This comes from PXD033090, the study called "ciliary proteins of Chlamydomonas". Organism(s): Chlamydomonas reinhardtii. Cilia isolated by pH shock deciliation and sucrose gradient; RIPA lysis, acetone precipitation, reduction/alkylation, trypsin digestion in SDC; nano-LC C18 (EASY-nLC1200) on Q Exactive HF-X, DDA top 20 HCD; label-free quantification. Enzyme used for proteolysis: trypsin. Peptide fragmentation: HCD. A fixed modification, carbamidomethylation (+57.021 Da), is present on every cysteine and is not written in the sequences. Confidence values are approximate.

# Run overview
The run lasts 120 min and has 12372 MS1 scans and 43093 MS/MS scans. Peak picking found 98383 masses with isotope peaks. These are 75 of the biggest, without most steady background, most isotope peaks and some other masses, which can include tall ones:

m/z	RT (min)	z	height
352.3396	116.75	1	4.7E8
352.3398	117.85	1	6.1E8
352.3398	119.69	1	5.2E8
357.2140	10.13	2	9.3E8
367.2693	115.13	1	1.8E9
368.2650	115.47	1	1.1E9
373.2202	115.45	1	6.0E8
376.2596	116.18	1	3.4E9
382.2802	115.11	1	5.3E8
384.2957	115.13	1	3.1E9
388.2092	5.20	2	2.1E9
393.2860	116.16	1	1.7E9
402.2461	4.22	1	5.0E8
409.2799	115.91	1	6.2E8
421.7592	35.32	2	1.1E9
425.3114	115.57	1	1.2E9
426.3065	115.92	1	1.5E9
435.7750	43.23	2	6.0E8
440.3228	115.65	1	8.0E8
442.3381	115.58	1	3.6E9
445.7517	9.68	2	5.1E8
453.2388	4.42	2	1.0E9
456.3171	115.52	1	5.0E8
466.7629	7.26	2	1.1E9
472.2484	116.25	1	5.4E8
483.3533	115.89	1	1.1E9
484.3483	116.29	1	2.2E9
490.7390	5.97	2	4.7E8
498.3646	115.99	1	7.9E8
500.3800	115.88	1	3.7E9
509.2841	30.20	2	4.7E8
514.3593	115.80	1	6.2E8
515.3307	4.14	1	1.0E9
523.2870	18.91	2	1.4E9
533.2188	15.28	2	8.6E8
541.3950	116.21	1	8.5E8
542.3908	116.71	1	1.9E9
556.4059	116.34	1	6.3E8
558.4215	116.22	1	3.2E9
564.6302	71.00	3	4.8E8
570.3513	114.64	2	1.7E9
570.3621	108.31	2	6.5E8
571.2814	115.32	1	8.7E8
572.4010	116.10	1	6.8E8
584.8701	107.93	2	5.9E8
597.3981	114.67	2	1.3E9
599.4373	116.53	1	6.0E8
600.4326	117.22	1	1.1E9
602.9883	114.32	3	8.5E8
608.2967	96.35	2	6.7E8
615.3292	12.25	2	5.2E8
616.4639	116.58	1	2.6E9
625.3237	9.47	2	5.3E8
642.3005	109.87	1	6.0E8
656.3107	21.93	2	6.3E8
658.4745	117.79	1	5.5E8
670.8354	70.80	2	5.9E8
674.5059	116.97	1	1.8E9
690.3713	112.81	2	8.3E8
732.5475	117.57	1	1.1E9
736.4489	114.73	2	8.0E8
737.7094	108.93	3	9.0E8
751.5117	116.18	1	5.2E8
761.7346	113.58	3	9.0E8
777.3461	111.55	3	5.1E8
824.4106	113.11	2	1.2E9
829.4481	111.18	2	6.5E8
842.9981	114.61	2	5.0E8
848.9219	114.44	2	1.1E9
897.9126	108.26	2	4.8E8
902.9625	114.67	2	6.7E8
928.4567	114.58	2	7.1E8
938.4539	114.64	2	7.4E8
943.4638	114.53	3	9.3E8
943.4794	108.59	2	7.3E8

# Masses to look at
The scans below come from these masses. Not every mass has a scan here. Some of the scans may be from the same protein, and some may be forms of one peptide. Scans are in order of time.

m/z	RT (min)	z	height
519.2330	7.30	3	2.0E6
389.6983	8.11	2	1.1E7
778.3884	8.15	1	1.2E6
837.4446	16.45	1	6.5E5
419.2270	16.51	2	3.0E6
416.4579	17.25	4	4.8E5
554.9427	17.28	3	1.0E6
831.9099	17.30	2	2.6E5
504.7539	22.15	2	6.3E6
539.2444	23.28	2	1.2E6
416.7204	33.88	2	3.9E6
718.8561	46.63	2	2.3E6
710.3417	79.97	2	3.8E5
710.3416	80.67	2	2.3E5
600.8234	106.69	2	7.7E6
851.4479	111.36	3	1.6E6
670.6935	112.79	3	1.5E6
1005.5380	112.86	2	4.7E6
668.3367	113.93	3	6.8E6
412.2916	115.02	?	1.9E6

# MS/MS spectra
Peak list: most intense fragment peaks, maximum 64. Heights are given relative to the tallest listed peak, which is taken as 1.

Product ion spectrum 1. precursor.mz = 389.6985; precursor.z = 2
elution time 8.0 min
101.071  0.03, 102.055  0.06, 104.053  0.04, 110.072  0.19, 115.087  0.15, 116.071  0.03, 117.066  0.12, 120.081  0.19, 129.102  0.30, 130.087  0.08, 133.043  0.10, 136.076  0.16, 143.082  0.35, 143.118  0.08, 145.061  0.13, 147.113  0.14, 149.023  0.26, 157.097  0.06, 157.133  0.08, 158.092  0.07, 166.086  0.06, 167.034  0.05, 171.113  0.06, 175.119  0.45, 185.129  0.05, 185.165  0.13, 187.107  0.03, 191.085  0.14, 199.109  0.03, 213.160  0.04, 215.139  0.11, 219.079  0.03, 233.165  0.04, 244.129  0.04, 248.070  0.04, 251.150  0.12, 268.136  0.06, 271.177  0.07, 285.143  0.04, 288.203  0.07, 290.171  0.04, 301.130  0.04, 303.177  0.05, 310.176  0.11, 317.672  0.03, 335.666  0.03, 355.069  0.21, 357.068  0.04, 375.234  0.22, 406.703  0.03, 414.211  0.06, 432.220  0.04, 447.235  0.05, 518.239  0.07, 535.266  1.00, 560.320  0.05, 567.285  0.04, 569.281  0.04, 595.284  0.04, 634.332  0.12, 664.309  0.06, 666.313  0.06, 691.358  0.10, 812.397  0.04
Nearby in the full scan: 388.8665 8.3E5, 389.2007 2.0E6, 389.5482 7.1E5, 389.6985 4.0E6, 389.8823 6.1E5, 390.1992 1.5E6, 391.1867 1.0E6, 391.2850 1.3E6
Peak annotations: [(175.119, "y1"), (288.203, "y2"), (375.234, "y3"), (535.266, "y4"), (268.136, "y4++"), (634.332, "y5"), (317.672, "y5++"), (691.358, "y6"), (145.061, "b2"), (244.129, "b3"), (158.092, "y1-NH3"), (271.177, "y2-NH3"), (518.239, "y4-NH3"), (117.066, "a2"), (133.043, "imm. C(cam)")]
Interpretation: SGVCSLR
Conf.: 99%

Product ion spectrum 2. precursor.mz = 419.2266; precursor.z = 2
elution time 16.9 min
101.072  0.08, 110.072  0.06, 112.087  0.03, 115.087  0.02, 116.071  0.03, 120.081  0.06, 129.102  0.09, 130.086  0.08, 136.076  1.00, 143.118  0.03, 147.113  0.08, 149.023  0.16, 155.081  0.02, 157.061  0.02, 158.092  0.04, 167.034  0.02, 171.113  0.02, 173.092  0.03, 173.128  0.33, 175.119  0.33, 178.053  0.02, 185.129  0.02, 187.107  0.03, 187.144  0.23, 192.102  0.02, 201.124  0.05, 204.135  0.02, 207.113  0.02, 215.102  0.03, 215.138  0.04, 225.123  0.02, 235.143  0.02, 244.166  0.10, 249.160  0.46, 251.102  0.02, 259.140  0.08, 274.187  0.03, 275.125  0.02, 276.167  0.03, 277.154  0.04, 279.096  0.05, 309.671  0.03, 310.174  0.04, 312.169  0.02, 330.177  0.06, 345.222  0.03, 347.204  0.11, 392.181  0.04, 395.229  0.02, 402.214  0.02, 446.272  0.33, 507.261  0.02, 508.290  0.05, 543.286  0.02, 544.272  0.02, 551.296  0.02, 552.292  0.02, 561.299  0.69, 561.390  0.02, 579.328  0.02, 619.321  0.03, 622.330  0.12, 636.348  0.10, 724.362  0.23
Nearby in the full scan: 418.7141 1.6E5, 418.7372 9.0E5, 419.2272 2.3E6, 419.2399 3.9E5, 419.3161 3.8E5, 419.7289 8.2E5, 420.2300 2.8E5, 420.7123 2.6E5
Peak annotations: [(175.119, "y1"), (276.167, "y2"), (347.204, "y3"), (446.272, "y4"), (561.299, "y5"), (724.362, "y6"), (277.154, "b2"), (392.181, "b3"), (158.092, "y1-NH3"), (330.177, "y3-NH3"), (543.286, "y5-H2O"), (544.272, "b5-H2O"), (249.160, "a2"), (143.118, "internal-VA-CO"), (155.081, "internal-AT-H2O"), (171.113, "internal-VA"), (173.092, "internal-AT"), (187.107, "internal-DV-CO"), (215.102, "internal-DV"), (251.102, "internal-YD-CO"), (279.096, "internal-YD"), (112.087, "imm. R-NH3"), (136.076, "imm. Y")]
Interpretation: LYDVATR
Conf.: 99%

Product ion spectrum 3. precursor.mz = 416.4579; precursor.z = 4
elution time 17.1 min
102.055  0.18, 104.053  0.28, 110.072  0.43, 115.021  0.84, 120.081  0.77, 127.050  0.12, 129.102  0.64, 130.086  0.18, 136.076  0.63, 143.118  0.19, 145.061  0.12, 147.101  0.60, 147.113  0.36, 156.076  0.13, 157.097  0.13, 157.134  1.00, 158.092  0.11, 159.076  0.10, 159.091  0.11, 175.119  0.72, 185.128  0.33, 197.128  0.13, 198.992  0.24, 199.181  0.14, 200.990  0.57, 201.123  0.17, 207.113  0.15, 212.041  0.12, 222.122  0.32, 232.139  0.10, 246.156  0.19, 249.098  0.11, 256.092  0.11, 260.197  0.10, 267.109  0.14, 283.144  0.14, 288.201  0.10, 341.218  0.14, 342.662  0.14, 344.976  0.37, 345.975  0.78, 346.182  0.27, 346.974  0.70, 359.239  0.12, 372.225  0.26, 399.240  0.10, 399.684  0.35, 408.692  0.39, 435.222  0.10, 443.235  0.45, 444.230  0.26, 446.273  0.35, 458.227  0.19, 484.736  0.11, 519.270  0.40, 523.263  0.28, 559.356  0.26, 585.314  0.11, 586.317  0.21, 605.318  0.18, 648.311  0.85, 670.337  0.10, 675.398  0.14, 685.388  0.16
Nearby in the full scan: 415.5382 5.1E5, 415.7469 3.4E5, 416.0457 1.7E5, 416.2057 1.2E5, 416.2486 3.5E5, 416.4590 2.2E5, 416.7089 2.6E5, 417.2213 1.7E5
Peak annotations: [(175.119, "y1"), (232.139, "y2"), (346.182, "y3"), (443.235, "y4"), (222.122, "y4++"), (670.337, "y13++"), (267.109, "b2"), (283.144, "b6++"), (408.692, "b8++"), (458.227, "b9++"), (158.092, "y1-NH3"), (249.098, "b2-H2O"), (342.662, "b7-H2O++"), (399.684, "b8-H2O++"), (484.736, "b10-H2O++"), (102.055, "a1"), (110.072, "imm. H"), (120.081, "imm. F")]
Interpretation: EHGAAVHNVAFSPNGR
Conf.: 99%

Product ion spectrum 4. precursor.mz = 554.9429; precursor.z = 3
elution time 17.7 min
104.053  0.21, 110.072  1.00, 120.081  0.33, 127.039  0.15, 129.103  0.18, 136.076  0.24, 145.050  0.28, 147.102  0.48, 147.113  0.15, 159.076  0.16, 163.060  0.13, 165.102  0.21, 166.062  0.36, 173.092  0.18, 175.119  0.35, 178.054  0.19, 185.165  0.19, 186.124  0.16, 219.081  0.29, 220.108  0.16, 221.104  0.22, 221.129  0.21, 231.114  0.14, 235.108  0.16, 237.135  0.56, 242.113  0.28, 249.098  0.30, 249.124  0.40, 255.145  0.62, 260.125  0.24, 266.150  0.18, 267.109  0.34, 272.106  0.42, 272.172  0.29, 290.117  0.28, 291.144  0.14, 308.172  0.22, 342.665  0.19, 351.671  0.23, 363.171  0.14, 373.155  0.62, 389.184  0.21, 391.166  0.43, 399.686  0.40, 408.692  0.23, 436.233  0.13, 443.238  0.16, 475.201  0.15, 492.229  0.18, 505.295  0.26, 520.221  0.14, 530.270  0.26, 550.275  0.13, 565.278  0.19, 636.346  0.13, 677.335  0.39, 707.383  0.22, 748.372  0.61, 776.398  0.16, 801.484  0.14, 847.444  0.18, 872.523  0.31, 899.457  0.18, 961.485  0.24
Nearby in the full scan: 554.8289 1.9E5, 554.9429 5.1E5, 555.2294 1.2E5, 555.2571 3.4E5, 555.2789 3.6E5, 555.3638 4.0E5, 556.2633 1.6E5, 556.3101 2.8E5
The same neutral mass as scan 3, at another charge. Shared peaks include that scan's b2, b8++, y1 and y4.
Peak annotations: [(175.119, "y1"), (443.238, "y4"), (530.270, "y5"), (677.335, "y6"), (748.372, "y7"), (847.444, "y8"), (961.485, "y9"), (267.109, "b2"), (565.278, "b6"), (351.671, "b7++"), (408.692, "b8++"), (249.098, "b2-H2O"), (342.665, "b7-H2O++"), (399.686, "b8-H2O++"), (308.172, "internal-AVH"), (110.072, "imm. H"), (120.081, "imm. F")]
Interpretation: EHGAAVHNVAFSPNGR
Conf.: 99%

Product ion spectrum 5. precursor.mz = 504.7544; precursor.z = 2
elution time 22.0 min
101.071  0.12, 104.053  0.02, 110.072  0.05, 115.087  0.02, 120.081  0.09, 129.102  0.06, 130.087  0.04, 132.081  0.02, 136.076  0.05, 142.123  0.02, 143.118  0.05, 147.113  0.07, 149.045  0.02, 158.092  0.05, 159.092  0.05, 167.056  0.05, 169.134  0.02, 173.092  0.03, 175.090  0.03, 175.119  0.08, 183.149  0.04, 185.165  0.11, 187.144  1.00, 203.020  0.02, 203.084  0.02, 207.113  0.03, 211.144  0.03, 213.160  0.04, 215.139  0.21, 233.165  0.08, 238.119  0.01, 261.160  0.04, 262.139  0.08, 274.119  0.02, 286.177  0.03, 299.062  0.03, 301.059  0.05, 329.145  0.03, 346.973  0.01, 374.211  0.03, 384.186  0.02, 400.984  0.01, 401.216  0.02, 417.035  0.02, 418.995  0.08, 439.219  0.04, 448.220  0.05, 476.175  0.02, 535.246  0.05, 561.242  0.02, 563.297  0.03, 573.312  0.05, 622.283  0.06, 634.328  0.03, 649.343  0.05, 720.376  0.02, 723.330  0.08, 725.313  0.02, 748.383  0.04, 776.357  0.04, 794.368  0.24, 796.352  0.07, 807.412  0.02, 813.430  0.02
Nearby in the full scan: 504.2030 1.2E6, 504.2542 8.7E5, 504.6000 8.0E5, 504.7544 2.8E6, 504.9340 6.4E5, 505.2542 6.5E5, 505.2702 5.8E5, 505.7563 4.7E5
Peak annotations: [(147.113, "y1"), (262.139, "y2"), (448.220, "y3"), (535.246, "y4"), (622.283, "y5"), (723.330, "y6"), (794.368, "y7"), (215.139, "b2"), (286.177, "b3"), (129.102, "y1-H2O"), (130.087, "y1-NH3"), (776.357, "y7-H2O"), (187.144, "a2"), (173.092, "internal-AT"), (274.119, "internal-SW"), (476.175, "internal-SSWD"), (159.092, "imm. W")]
Interpretation: TLATSSWDK
Conf.: 99%

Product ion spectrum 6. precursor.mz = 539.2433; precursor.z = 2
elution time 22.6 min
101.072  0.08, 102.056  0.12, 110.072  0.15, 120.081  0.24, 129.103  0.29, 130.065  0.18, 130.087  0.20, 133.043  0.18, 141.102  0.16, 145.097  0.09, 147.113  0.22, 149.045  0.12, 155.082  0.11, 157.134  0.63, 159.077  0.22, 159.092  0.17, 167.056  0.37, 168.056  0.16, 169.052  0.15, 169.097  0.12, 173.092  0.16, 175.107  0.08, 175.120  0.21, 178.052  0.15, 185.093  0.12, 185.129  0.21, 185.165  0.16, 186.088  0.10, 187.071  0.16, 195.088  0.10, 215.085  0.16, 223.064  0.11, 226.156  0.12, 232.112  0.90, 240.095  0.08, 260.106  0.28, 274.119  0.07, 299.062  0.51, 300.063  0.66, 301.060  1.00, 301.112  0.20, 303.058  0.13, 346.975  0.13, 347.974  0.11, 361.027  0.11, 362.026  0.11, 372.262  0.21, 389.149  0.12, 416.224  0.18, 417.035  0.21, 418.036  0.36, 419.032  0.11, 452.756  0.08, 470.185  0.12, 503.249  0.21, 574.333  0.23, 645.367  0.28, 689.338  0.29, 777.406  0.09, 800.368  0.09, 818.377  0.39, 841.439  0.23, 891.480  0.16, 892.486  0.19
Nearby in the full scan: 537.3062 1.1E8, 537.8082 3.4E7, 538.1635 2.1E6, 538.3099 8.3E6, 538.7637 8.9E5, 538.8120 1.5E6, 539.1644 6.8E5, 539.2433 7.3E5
Peak annotations: [(175.120, "y1"), (416.224, "y4"), (503.249, "y5"), (689.338, "y6"), (818.377, "y7"), (260.106, "b2"), (389.149, "b3"), (800.368, "y7-H2O"), (133.043, "a1"), (232.112, "a2"), (102.056, "imm. E"), (159.092, "imm. W")]
Interpretation: CVEWSPSGR
Conf.: 99%

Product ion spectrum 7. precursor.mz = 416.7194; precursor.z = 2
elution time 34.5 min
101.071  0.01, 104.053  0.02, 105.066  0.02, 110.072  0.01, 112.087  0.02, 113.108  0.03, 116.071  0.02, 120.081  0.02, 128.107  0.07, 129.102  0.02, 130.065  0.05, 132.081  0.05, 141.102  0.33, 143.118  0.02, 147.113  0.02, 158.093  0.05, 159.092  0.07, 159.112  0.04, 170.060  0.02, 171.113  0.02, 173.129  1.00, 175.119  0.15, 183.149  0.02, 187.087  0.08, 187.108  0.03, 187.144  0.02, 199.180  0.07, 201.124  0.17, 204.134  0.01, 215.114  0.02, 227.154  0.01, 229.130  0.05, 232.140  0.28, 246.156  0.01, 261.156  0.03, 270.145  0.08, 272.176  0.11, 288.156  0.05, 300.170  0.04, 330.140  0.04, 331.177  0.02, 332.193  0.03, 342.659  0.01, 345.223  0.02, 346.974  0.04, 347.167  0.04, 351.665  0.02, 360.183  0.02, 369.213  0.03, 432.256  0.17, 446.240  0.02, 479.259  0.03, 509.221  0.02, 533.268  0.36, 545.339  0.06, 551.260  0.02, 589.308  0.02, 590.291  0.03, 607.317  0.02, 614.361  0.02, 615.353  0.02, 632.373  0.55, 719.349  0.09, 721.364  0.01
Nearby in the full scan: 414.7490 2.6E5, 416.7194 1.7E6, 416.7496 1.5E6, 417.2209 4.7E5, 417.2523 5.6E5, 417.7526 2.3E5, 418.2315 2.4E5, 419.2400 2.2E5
Peak annotations: [(175.119, "y1"), (232.140, "y2"), (347.167, "y3"), (446.240, "y4"), (533.268, "y5"), (719.349, "y6"), (300.170, "b2"), (158.093, "y1-NH3"), (215.114, "y2-NH3"), (330.140, "y3-NH3"), (351.665, "y6-NH3++"), (272.176, "a2"), (112.087, "imm. R-NH3"), (159.092, "imm. W")]
Interpretation: LWSVDGR
Conf.: 99%
Further peaks fit a co-eluting peptide: SISISVAR, charge 2, m/z 416.75; its peaks: b2 201.124, y2 246.156, b3 288.156, y3 345.223, y4 432.256, y5 545.339, y6 632.373

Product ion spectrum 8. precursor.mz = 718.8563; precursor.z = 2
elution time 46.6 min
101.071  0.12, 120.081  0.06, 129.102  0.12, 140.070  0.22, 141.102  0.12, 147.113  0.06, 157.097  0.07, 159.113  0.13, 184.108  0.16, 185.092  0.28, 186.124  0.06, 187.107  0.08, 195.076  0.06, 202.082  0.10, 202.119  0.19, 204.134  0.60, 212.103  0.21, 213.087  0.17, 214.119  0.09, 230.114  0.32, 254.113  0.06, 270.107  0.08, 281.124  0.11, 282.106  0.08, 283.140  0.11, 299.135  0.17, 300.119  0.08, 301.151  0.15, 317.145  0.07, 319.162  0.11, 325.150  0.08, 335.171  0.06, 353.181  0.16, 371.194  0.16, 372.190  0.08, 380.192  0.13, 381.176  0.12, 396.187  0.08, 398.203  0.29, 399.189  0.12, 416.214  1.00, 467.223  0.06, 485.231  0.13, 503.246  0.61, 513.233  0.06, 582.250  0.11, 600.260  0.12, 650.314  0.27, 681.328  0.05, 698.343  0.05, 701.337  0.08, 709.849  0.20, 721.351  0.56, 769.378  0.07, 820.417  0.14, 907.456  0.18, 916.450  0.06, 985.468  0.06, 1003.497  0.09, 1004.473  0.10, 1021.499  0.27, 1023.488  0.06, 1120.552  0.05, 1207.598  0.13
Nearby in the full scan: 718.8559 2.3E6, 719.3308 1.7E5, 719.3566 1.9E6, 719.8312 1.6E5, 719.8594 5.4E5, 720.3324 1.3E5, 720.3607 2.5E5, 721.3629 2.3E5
Peak annotations: [(147.113, "y1"), (204.134, "y2"), (319.162, "y3"), (503.246, "y5"), (650.314, "y6"), (721.351, "y7"), (820.417, "y8"), (907.456, "y9"), (1207.598, "y12"), (230.114, "b2"), (317.145, "b3"), (416.214, "b4"), (1021.499, "b10"), (129.102, "y1-H2O"), (186.124, "y2-H2O"), (187.107, "y2-NH3"), (301.151, "y3-H2O"), (485.231, "y5-H2O"), (212.103, "b2-H2O"), (213.087, "b2-NH3"), (299.135, "b3-H2O"), (300.119, "b3-NH3"), (398.203, "b4-H2O"), (399.189, "b4-NH3"), (513.233, "b5-NH3"), (600.260, "b6-NH3"), (698.343, "b7-H2O"), (769.378, "b8-H2O"), (916.450, "b9-H2O"), (1004.473, "b10-NH3"), (101.071, "a1"), (202.119, "a2"), (709.849, "precursor-H2O++"), (157.097, "internal-SP-CO"), (185.092, "internal-SP"), (202.082, "internal-NS"), (214.119, "internal-VN"), (270.107, "internal-PDG"), (372.190, "internal-NSVA"), (120.081, "imm. F")]
Interpretation: QTSVNSVAFSPDGK
Conf.: 99%

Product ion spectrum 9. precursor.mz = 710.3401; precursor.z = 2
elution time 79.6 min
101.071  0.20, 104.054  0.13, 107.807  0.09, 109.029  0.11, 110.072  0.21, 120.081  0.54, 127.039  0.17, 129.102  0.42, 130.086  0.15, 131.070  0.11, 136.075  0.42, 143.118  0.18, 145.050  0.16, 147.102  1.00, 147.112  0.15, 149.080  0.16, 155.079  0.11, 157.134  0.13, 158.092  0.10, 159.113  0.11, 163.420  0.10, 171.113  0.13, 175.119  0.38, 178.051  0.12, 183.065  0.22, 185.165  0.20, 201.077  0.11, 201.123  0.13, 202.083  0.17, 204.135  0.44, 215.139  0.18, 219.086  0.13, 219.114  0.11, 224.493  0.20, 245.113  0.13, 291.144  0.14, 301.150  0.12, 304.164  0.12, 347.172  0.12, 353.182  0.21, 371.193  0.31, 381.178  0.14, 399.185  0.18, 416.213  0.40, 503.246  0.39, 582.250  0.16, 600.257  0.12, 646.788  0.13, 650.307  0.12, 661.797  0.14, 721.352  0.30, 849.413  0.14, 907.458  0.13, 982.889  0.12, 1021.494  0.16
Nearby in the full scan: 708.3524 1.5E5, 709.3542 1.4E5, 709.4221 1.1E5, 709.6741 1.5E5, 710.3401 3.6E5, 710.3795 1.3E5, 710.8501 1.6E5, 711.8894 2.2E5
Against scan 8, the neutral mass is about 17.03 Da lighter. Shared peaks include that scan's y1, y2, y5, y6, y7 and y9. Shifted by that mass: that scan's b4 to 399.185.
Peak annotations: [(147.112, "y1"), (204.135, "y2"), (416.213, "y4"), (503.246, "y5"), (650.307, "y6"), (721.352, "y7"), (907.458, "y9"), (1021.494, "y10"), (399.185, "b4"), (600.257, "b6"), (129.102, "y1-H2O"), (130.086, "y1-NH3"), (301.150, "y3-H2O"), (381.178, "b4-H2O"), (582.250, "b6-H2O"), (371.193, "a4"), (101.071, "imm. Q"), (120.081, "imm. F")]
Interpretation: [Gln->pyro-Glu]-QTSVNSVAFSPDGK
Conf.: 99%

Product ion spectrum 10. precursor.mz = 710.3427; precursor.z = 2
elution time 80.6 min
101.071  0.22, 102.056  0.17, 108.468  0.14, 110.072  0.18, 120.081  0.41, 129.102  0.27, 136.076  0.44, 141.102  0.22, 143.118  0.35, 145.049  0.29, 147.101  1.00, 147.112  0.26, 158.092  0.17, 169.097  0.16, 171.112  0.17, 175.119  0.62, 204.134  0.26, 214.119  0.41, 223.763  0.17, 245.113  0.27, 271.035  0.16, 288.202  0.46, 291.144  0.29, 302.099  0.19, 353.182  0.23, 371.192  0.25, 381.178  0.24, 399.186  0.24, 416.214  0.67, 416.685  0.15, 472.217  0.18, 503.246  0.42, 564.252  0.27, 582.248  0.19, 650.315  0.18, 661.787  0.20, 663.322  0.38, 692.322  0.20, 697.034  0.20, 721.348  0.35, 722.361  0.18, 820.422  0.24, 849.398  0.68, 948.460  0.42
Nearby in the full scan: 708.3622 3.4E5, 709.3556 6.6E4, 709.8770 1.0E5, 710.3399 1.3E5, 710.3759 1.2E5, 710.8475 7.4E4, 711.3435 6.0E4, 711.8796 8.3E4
The same precursor as scan 9. Shared peaks include scan 9's b4, y1, y2, y4, y5, y6 and y7.
Peak annotations: [(147.112, "y1"), (204.134, "y2"), (416.214, "y4"), (503.246, "y5"), (650.315, "y6"), (721.348, "y7"), (820.422, "y8"), (399.186, "b4"), (129.102, "y1-H2O"), (381.178, "b4-H2O"), (582.248, "b6-H2O"), (371.192, "a4"), (101.071, "imm. Q"), (120.081, "imm. F")]
Interpretation: [Gln->pyro-Glu]-QTSVNSVAFSPDGK
Conf.: 99%

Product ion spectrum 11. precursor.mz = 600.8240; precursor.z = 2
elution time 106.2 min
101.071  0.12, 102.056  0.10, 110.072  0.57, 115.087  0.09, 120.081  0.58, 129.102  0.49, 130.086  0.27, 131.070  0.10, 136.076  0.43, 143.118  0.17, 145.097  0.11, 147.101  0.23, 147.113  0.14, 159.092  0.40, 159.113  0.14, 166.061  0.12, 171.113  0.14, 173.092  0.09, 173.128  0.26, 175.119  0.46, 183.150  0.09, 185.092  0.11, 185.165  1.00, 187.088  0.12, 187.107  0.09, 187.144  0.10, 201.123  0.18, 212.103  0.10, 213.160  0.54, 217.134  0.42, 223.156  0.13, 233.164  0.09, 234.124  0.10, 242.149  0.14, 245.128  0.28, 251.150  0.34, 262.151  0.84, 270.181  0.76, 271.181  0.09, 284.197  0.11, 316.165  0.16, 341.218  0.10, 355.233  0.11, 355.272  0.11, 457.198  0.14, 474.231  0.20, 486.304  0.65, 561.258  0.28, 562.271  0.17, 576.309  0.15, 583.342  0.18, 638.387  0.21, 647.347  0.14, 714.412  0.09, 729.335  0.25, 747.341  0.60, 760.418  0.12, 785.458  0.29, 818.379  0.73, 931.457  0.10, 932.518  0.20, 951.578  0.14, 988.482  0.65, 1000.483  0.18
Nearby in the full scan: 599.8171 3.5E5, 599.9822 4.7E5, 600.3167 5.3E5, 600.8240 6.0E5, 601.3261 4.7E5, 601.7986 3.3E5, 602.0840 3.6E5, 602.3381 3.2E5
Peak annotations: [(175.119, "y1"), (262.151, "y2"), (474.231, "y4"), (561.258, "y5"), (747.341, "y6"), (818.379, "y7"), (931.457, "y8"), (988.482, "y9"), (213.160, "b2"), (270.181, "b3"), (245.128, "y2-NH3"), (729.335, "y6-H2O"), (185.165, "a2"), (143.118, "internal-LG-CO"), (171.113, "internal-LG"), (185.092, "internal-SP"), (242.149, "internal-GLA"), (284.197, "internal-LGL"), (355.233, "internal-LGLA"), (159.092, "imm. W")]
Interpretation: VLGLAWSPDSR
Conf.: 99%

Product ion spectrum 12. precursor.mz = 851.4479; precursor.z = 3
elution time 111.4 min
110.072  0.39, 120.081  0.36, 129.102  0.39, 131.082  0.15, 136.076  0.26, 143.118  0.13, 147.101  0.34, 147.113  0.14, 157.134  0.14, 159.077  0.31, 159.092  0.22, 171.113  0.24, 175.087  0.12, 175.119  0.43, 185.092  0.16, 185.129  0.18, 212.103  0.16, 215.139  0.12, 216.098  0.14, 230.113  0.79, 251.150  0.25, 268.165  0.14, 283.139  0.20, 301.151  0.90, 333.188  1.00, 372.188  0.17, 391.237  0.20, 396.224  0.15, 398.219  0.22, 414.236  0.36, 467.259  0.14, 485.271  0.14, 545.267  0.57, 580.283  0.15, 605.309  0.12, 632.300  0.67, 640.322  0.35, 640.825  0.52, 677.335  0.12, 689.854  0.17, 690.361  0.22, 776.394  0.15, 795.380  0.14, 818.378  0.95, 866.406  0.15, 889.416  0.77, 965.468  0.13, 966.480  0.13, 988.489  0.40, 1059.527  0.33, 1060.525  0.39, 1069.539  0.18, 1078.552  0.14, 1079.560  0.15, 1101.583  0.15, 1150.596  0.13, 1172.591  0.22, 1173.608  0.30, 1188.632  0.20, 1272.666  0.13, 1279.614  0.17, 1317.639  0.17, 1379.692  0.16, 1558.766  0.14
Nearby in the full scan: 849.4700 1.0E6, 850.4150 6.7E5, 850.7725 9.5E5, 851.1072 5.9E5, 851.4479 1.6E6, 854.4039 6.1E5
Peak annotations: [(175.119, "y1"), (333.188, "y3"), (545.267, "y5"), (632.300, "y6"), (818.378, "y7"), (889.416, "y8"), (988.489, "y9"), (1059.527, "y10"), (159.077, "b2"), (230.113, "b3"), (301.151, "b4"), (414.236, "b5"), (485.271, "b6"), (640.322, "b15++"), (689.854, "b16++"), (216.098, "y4-NH3++"), (1060.525, "y22-NH3++"), (212.103, "b3-H2O"), (283.139, "b4-H2O"), (396.224, "b5-H2O"), (467.259, "b6-H2O"), (131.082, "a2"), (143.118, "internal-AV-CO"), (157.134, "internal-AI-CO"), (171.113, "internal-AV"), (185.092, "internal-SP"), (185.129, "internal-AI"), (110.072, "imm. H"), (159.092, "imm. W"), (640.825, "b15++ 13C"), (690.361, "b16++ 13C")]
Interpretation: SAAAIASAGVGHSQAVLAVAWSPDGTR at M+2
Conf.: 90%
Also possible: SAAAIASAGVGHSQ[Deamidated]AVLAVAWSPDGTR at M+1 - 10%

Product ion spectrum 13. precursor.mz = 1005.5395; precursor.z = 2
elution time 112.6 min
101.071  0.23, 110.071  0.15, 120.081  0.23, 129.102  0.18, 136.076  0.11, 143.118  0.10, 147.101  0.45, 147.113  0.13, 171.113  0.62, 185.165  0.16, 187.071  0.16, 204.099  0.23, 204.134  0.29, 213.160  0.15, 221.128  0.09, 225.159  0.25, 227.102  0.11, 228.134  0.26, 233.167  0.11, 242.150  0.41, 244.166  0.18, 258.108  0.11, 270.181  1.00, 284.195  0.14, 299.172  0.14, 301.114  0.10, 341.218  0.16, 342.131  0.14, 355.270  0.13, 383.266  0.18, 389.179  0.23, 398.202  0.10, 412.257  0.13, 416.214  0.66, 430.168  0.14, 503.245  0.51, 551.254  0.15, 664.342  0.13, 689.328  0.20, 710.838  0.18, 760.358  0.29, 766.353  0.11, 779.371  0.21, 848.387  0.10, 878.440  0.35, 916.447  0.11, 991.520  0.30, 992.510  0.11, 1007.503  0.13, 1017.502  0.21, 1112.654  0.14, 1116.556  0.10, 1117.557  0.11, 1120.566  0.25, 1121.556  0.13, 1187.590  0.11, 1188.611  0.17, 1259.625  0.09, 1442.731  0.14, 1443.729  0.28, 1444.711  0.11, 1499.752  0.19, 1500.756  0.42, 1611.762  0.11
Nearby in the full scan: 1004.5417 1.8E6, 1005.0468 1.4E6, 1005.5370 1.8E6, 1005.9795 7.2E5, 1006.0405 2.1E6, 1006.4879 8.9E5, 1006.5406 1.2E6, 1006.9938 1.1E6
Peak annotations: [(147.113, "y1"), (204.134, "y2"), (416.214, "y4"), (503.245, "y5"), (689.328, "y6"), (760.358, "y7"), (916.447, "y9"), (1017.502, "y10"), (1116.556, "y11"), (1187.590, "y12"), (1442.731, "y15"), (1499.752, "y16"), (171.113, "b2"), (270.181, "b3"), (383.266, "b4"), (129.102, "y1-H2O"), (398.202, "y4-H2O"), (664.342, "y14-H2O++"), (143.118, "a2"), (355.270, "a4"), (228.134, "internal-GVA"), (242.150, "internal-AAV"), (284.195, "internal-AVL"), (299.172, "internal-LQG"), (341.218, "internal-VLQ"), (412.257, "internal-AVLQ"), (101.071, "imm. Q"), (1117.557, "y11 13C")]
Interpretation: VAVLQGPSAAVTGVAWSPDGK
Conf.: 99%

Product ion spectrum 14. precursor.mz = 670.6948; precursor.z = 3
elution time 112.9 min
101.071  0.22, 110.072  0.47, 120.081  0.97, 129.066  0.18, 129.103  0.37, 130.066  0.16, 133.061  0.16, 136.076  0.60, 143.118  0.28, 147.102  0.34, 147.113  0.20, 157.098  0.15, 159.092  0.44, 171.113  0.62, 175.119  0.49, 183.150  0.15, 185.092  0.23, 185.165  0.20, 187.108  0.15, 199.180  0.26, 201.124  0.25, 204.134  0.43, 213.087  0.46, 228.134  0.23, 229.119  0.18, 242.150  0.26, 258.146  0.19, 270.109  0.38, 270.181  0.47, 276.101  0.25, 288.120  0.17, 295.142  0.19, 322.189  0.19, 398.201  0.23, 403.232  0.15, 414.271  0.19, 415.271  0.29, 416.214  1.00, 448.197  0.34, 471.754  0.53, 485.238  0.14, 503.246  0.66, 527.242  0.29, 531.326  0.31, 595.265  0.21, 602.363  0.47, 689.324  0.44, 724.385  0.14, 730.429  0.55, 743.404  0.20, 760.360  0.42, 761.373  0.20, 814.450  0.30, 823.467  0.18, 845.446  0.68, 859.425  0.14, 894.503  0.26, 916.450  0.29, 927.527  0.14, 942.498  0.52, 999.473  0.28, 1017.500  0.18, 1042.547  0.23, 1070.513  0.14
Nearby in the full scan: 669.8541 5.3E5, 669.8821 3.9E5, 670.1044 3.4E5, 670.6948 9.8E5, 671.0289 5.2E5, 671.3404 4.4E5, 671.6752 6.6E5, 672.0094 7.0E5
The same neutral mass as scan 13, in a different charge state and at about the same time. Recurring here: that scan's y1, y2, y4, y5, y6, y7, y9 and y10.
Peak annotations: [(147.113, "y1"), (204.134, "y2"), (416.214, "y4"), (503.246, "y5"), (689.324, "y6"), (760.360, "y7"), (859.425, "y8"), (916.450, "y9"), (1017.500, "y10"), (171.113, "b2"), (270.181, "b3"), (823.467, "b9"), (894.503, "b10"), (129.103, "y1-H2O"), (187.108, "y2-NH3"), (398.201, "y4-H2O"), (485.238, "y5-H2O"), (143.118, "a2"), (228.134, "internal-GVA"), (242.150, "internal-AAV"), (258.146, "internal-VTG"), (270.109, "internal-PDG"), (101.071, "imm. Q"), (159.092, "imm. W")]
Interpretation: VAVLQGPSAAVTGVAWSPDGK
Conf.: 99%

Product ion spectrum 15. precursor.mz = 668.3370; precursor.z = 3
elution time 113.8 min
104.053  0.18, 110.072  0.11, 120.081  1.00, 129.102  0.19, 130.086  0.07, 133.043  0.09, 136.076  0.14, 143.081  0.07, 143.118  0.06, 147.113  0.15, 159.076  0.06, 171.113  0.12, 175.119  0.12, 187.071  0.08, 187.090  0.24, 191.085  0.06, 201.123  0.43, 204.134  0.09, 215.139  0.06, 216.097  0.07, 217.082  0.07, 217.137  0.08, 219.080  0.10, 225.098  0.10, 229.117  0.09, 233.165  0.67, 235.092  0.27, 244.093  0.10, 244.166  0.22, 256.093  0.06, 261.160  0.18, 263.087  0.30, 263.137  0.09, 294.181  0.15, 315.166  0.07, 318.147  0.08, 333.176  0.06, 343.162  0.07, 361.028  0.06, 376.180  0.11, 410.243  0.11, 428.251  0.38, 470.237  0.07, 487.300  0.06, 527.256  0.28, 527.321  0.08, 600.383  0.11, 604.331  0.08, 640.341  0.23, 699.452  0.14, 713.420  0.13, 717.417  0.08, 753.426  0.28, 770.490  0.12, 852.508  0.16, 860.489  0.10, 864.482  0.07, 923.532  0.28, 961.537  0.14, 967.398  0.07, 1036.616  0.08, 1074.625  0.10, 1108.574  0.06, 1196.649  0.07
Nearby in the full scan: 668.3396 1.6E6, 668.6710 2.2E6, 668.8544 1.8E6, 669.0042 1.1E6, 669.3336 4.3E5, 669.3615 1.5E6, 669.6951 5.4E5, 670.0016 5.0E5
Peak annotations: [(147.113, "y1"), (204.134, "y2"), (333.176, "y3"), (470.237, "y4"), (527.256, "y5"), (640.341, "y6"), (753.426, "y7"), (923.532, "y9"), (1036.616, "y10"), (1196.649, "y11"), (261.160, "b2"), (129.102, "y1-H2O"), (130.086, "y1-NH3"), (315.166, "y3-H2O"), (233.165, "a2"), (143.118, "internal-AV-CO"), (159.076, "internal-TG"), (171.113, "internal-AV"), (187.071, "internal-GE"), (217.082, "internal-DT"), (110.072, "imm. H"), (120.081, "imm. F"), (133.043, "imm. C(cam)")]
Interpretation: LFDTGSGECIAVLLGHEGK
Conf.: 99%
Further peaks fit a co-eluting peptide: MMLTFSVVPSPK, charge 2, m/z 668.85; its peaks: y2 244.166, b2 263.087, y4 428.251, y5 527.321, y7 713.420, y8 860.489, y9 961.537, y10 1074.625

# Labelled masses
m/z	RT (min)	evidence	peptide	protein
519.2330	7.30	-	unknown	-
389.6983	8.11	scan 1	SGVCSLR	Nephrocystin 3-like N-terminal domain-containing protein (A0A2K3E799)
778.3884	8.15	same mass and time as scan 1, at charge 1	SGVCSLR	Nephrocystin 3-like N-terminal domain-containing protein (A0A2K3E799)
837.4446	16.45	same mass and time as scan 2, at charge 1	LYDVATR	Nephrocystin 3-like N-terminal domain-containing protein (A0A2K3E799)
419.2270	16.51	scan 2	LYDVATR	Nephrocystin 3-like N-terminal domain-containing protein (A0A2K3E799)
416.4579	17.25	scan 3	EHGAAVHNVAFSPNGR	Nephrocystin 3-like N-terminal domain-containing protein (A0A2K3E799)
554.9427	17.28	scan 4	EHGAAVHNVAFSPNGR	Nephrocystin 3-like N-terminal domain-containing protein (A0A2K3E799)
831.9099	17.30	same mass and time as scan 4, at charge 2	EHGAAVHNVAFSPNGR	Nephrocystin 3-like N-terminal domain-containing protein (A0A2K3E799)
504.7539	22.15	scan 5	TLATSSWDK	Nephrocystin 3-like N-terminal domain-containing protein (A0A2K3E799)
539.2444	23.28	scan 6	CVEWSPSGR	Nephrocystin 3-like N-terminal domain-containing protein (A0A2K3E799)
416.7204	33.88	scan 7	LWSVDGR	Nephrocystin 3-like N-terminal domain-containing protein (A0A2K3E799)
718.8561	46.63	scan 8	QTSVNSVAFSPDGK	Nephrocystin 3-like N-terminal domain-containing protein (A0A2K3E799)
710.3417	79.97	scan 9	[Gln->pyro-Glu]-QTSVNSVAFSPDGK	Nephrocystin 3-like N-terminal domain-containing protein (A0A2K3E799)
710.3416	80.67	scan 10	[Gln->pyro-Glu]-QTSVNSVAFSPDGK	Nephrocystin 3-like N-terminal domain-containing protein (A0A2K3E799)
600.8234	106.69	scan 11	VLGLAWSPDSR	Nephrocystin 3-like N-terminal domain-containing protein (A0A2K3E799)
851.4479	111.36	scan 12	SAAAIASAGVGHSQAVLAVAWSPDGTR at M+2	Nephrocystin 3-like N-terminal domain-containing protein (A0A2K3E799)
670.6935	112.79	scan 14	VAVLQGPSAAVTGVAWSPDGK	Nephrocystin 3-like N-terminal domain-containing protein (A0A2K3E799)
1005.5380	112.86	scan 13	VAVLQGPSAAVTGVAWSPDGK	Nephrocystin 3-like N-terminal domain-containing protein (A0A2K3E799)
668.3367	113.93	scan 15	LFDTGSGECIAVLLGHEGK	Nephrocystin 3-like N-terminal domain-containing protein (A0A2K3E799)
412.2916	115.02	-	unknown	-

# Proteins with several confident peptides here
- Scans 1, 2, 3, 4, 5, 6, 7, 8, 9, 10, 11, 12, 13, 14 and 15: 11 peptides of Nephrocystin 3-like N-terminal domain-containing protein (CHLRE_01g039500v5, A0A2K3E799). These scans cover residues 895-913, 916-924, 1098-1106, 1171-1197, 1214-1220, 1237-1250, 1324-1334, 1349-1355, 1363-1378, 1390-1396 and 1443-1463 of its 1481 residues.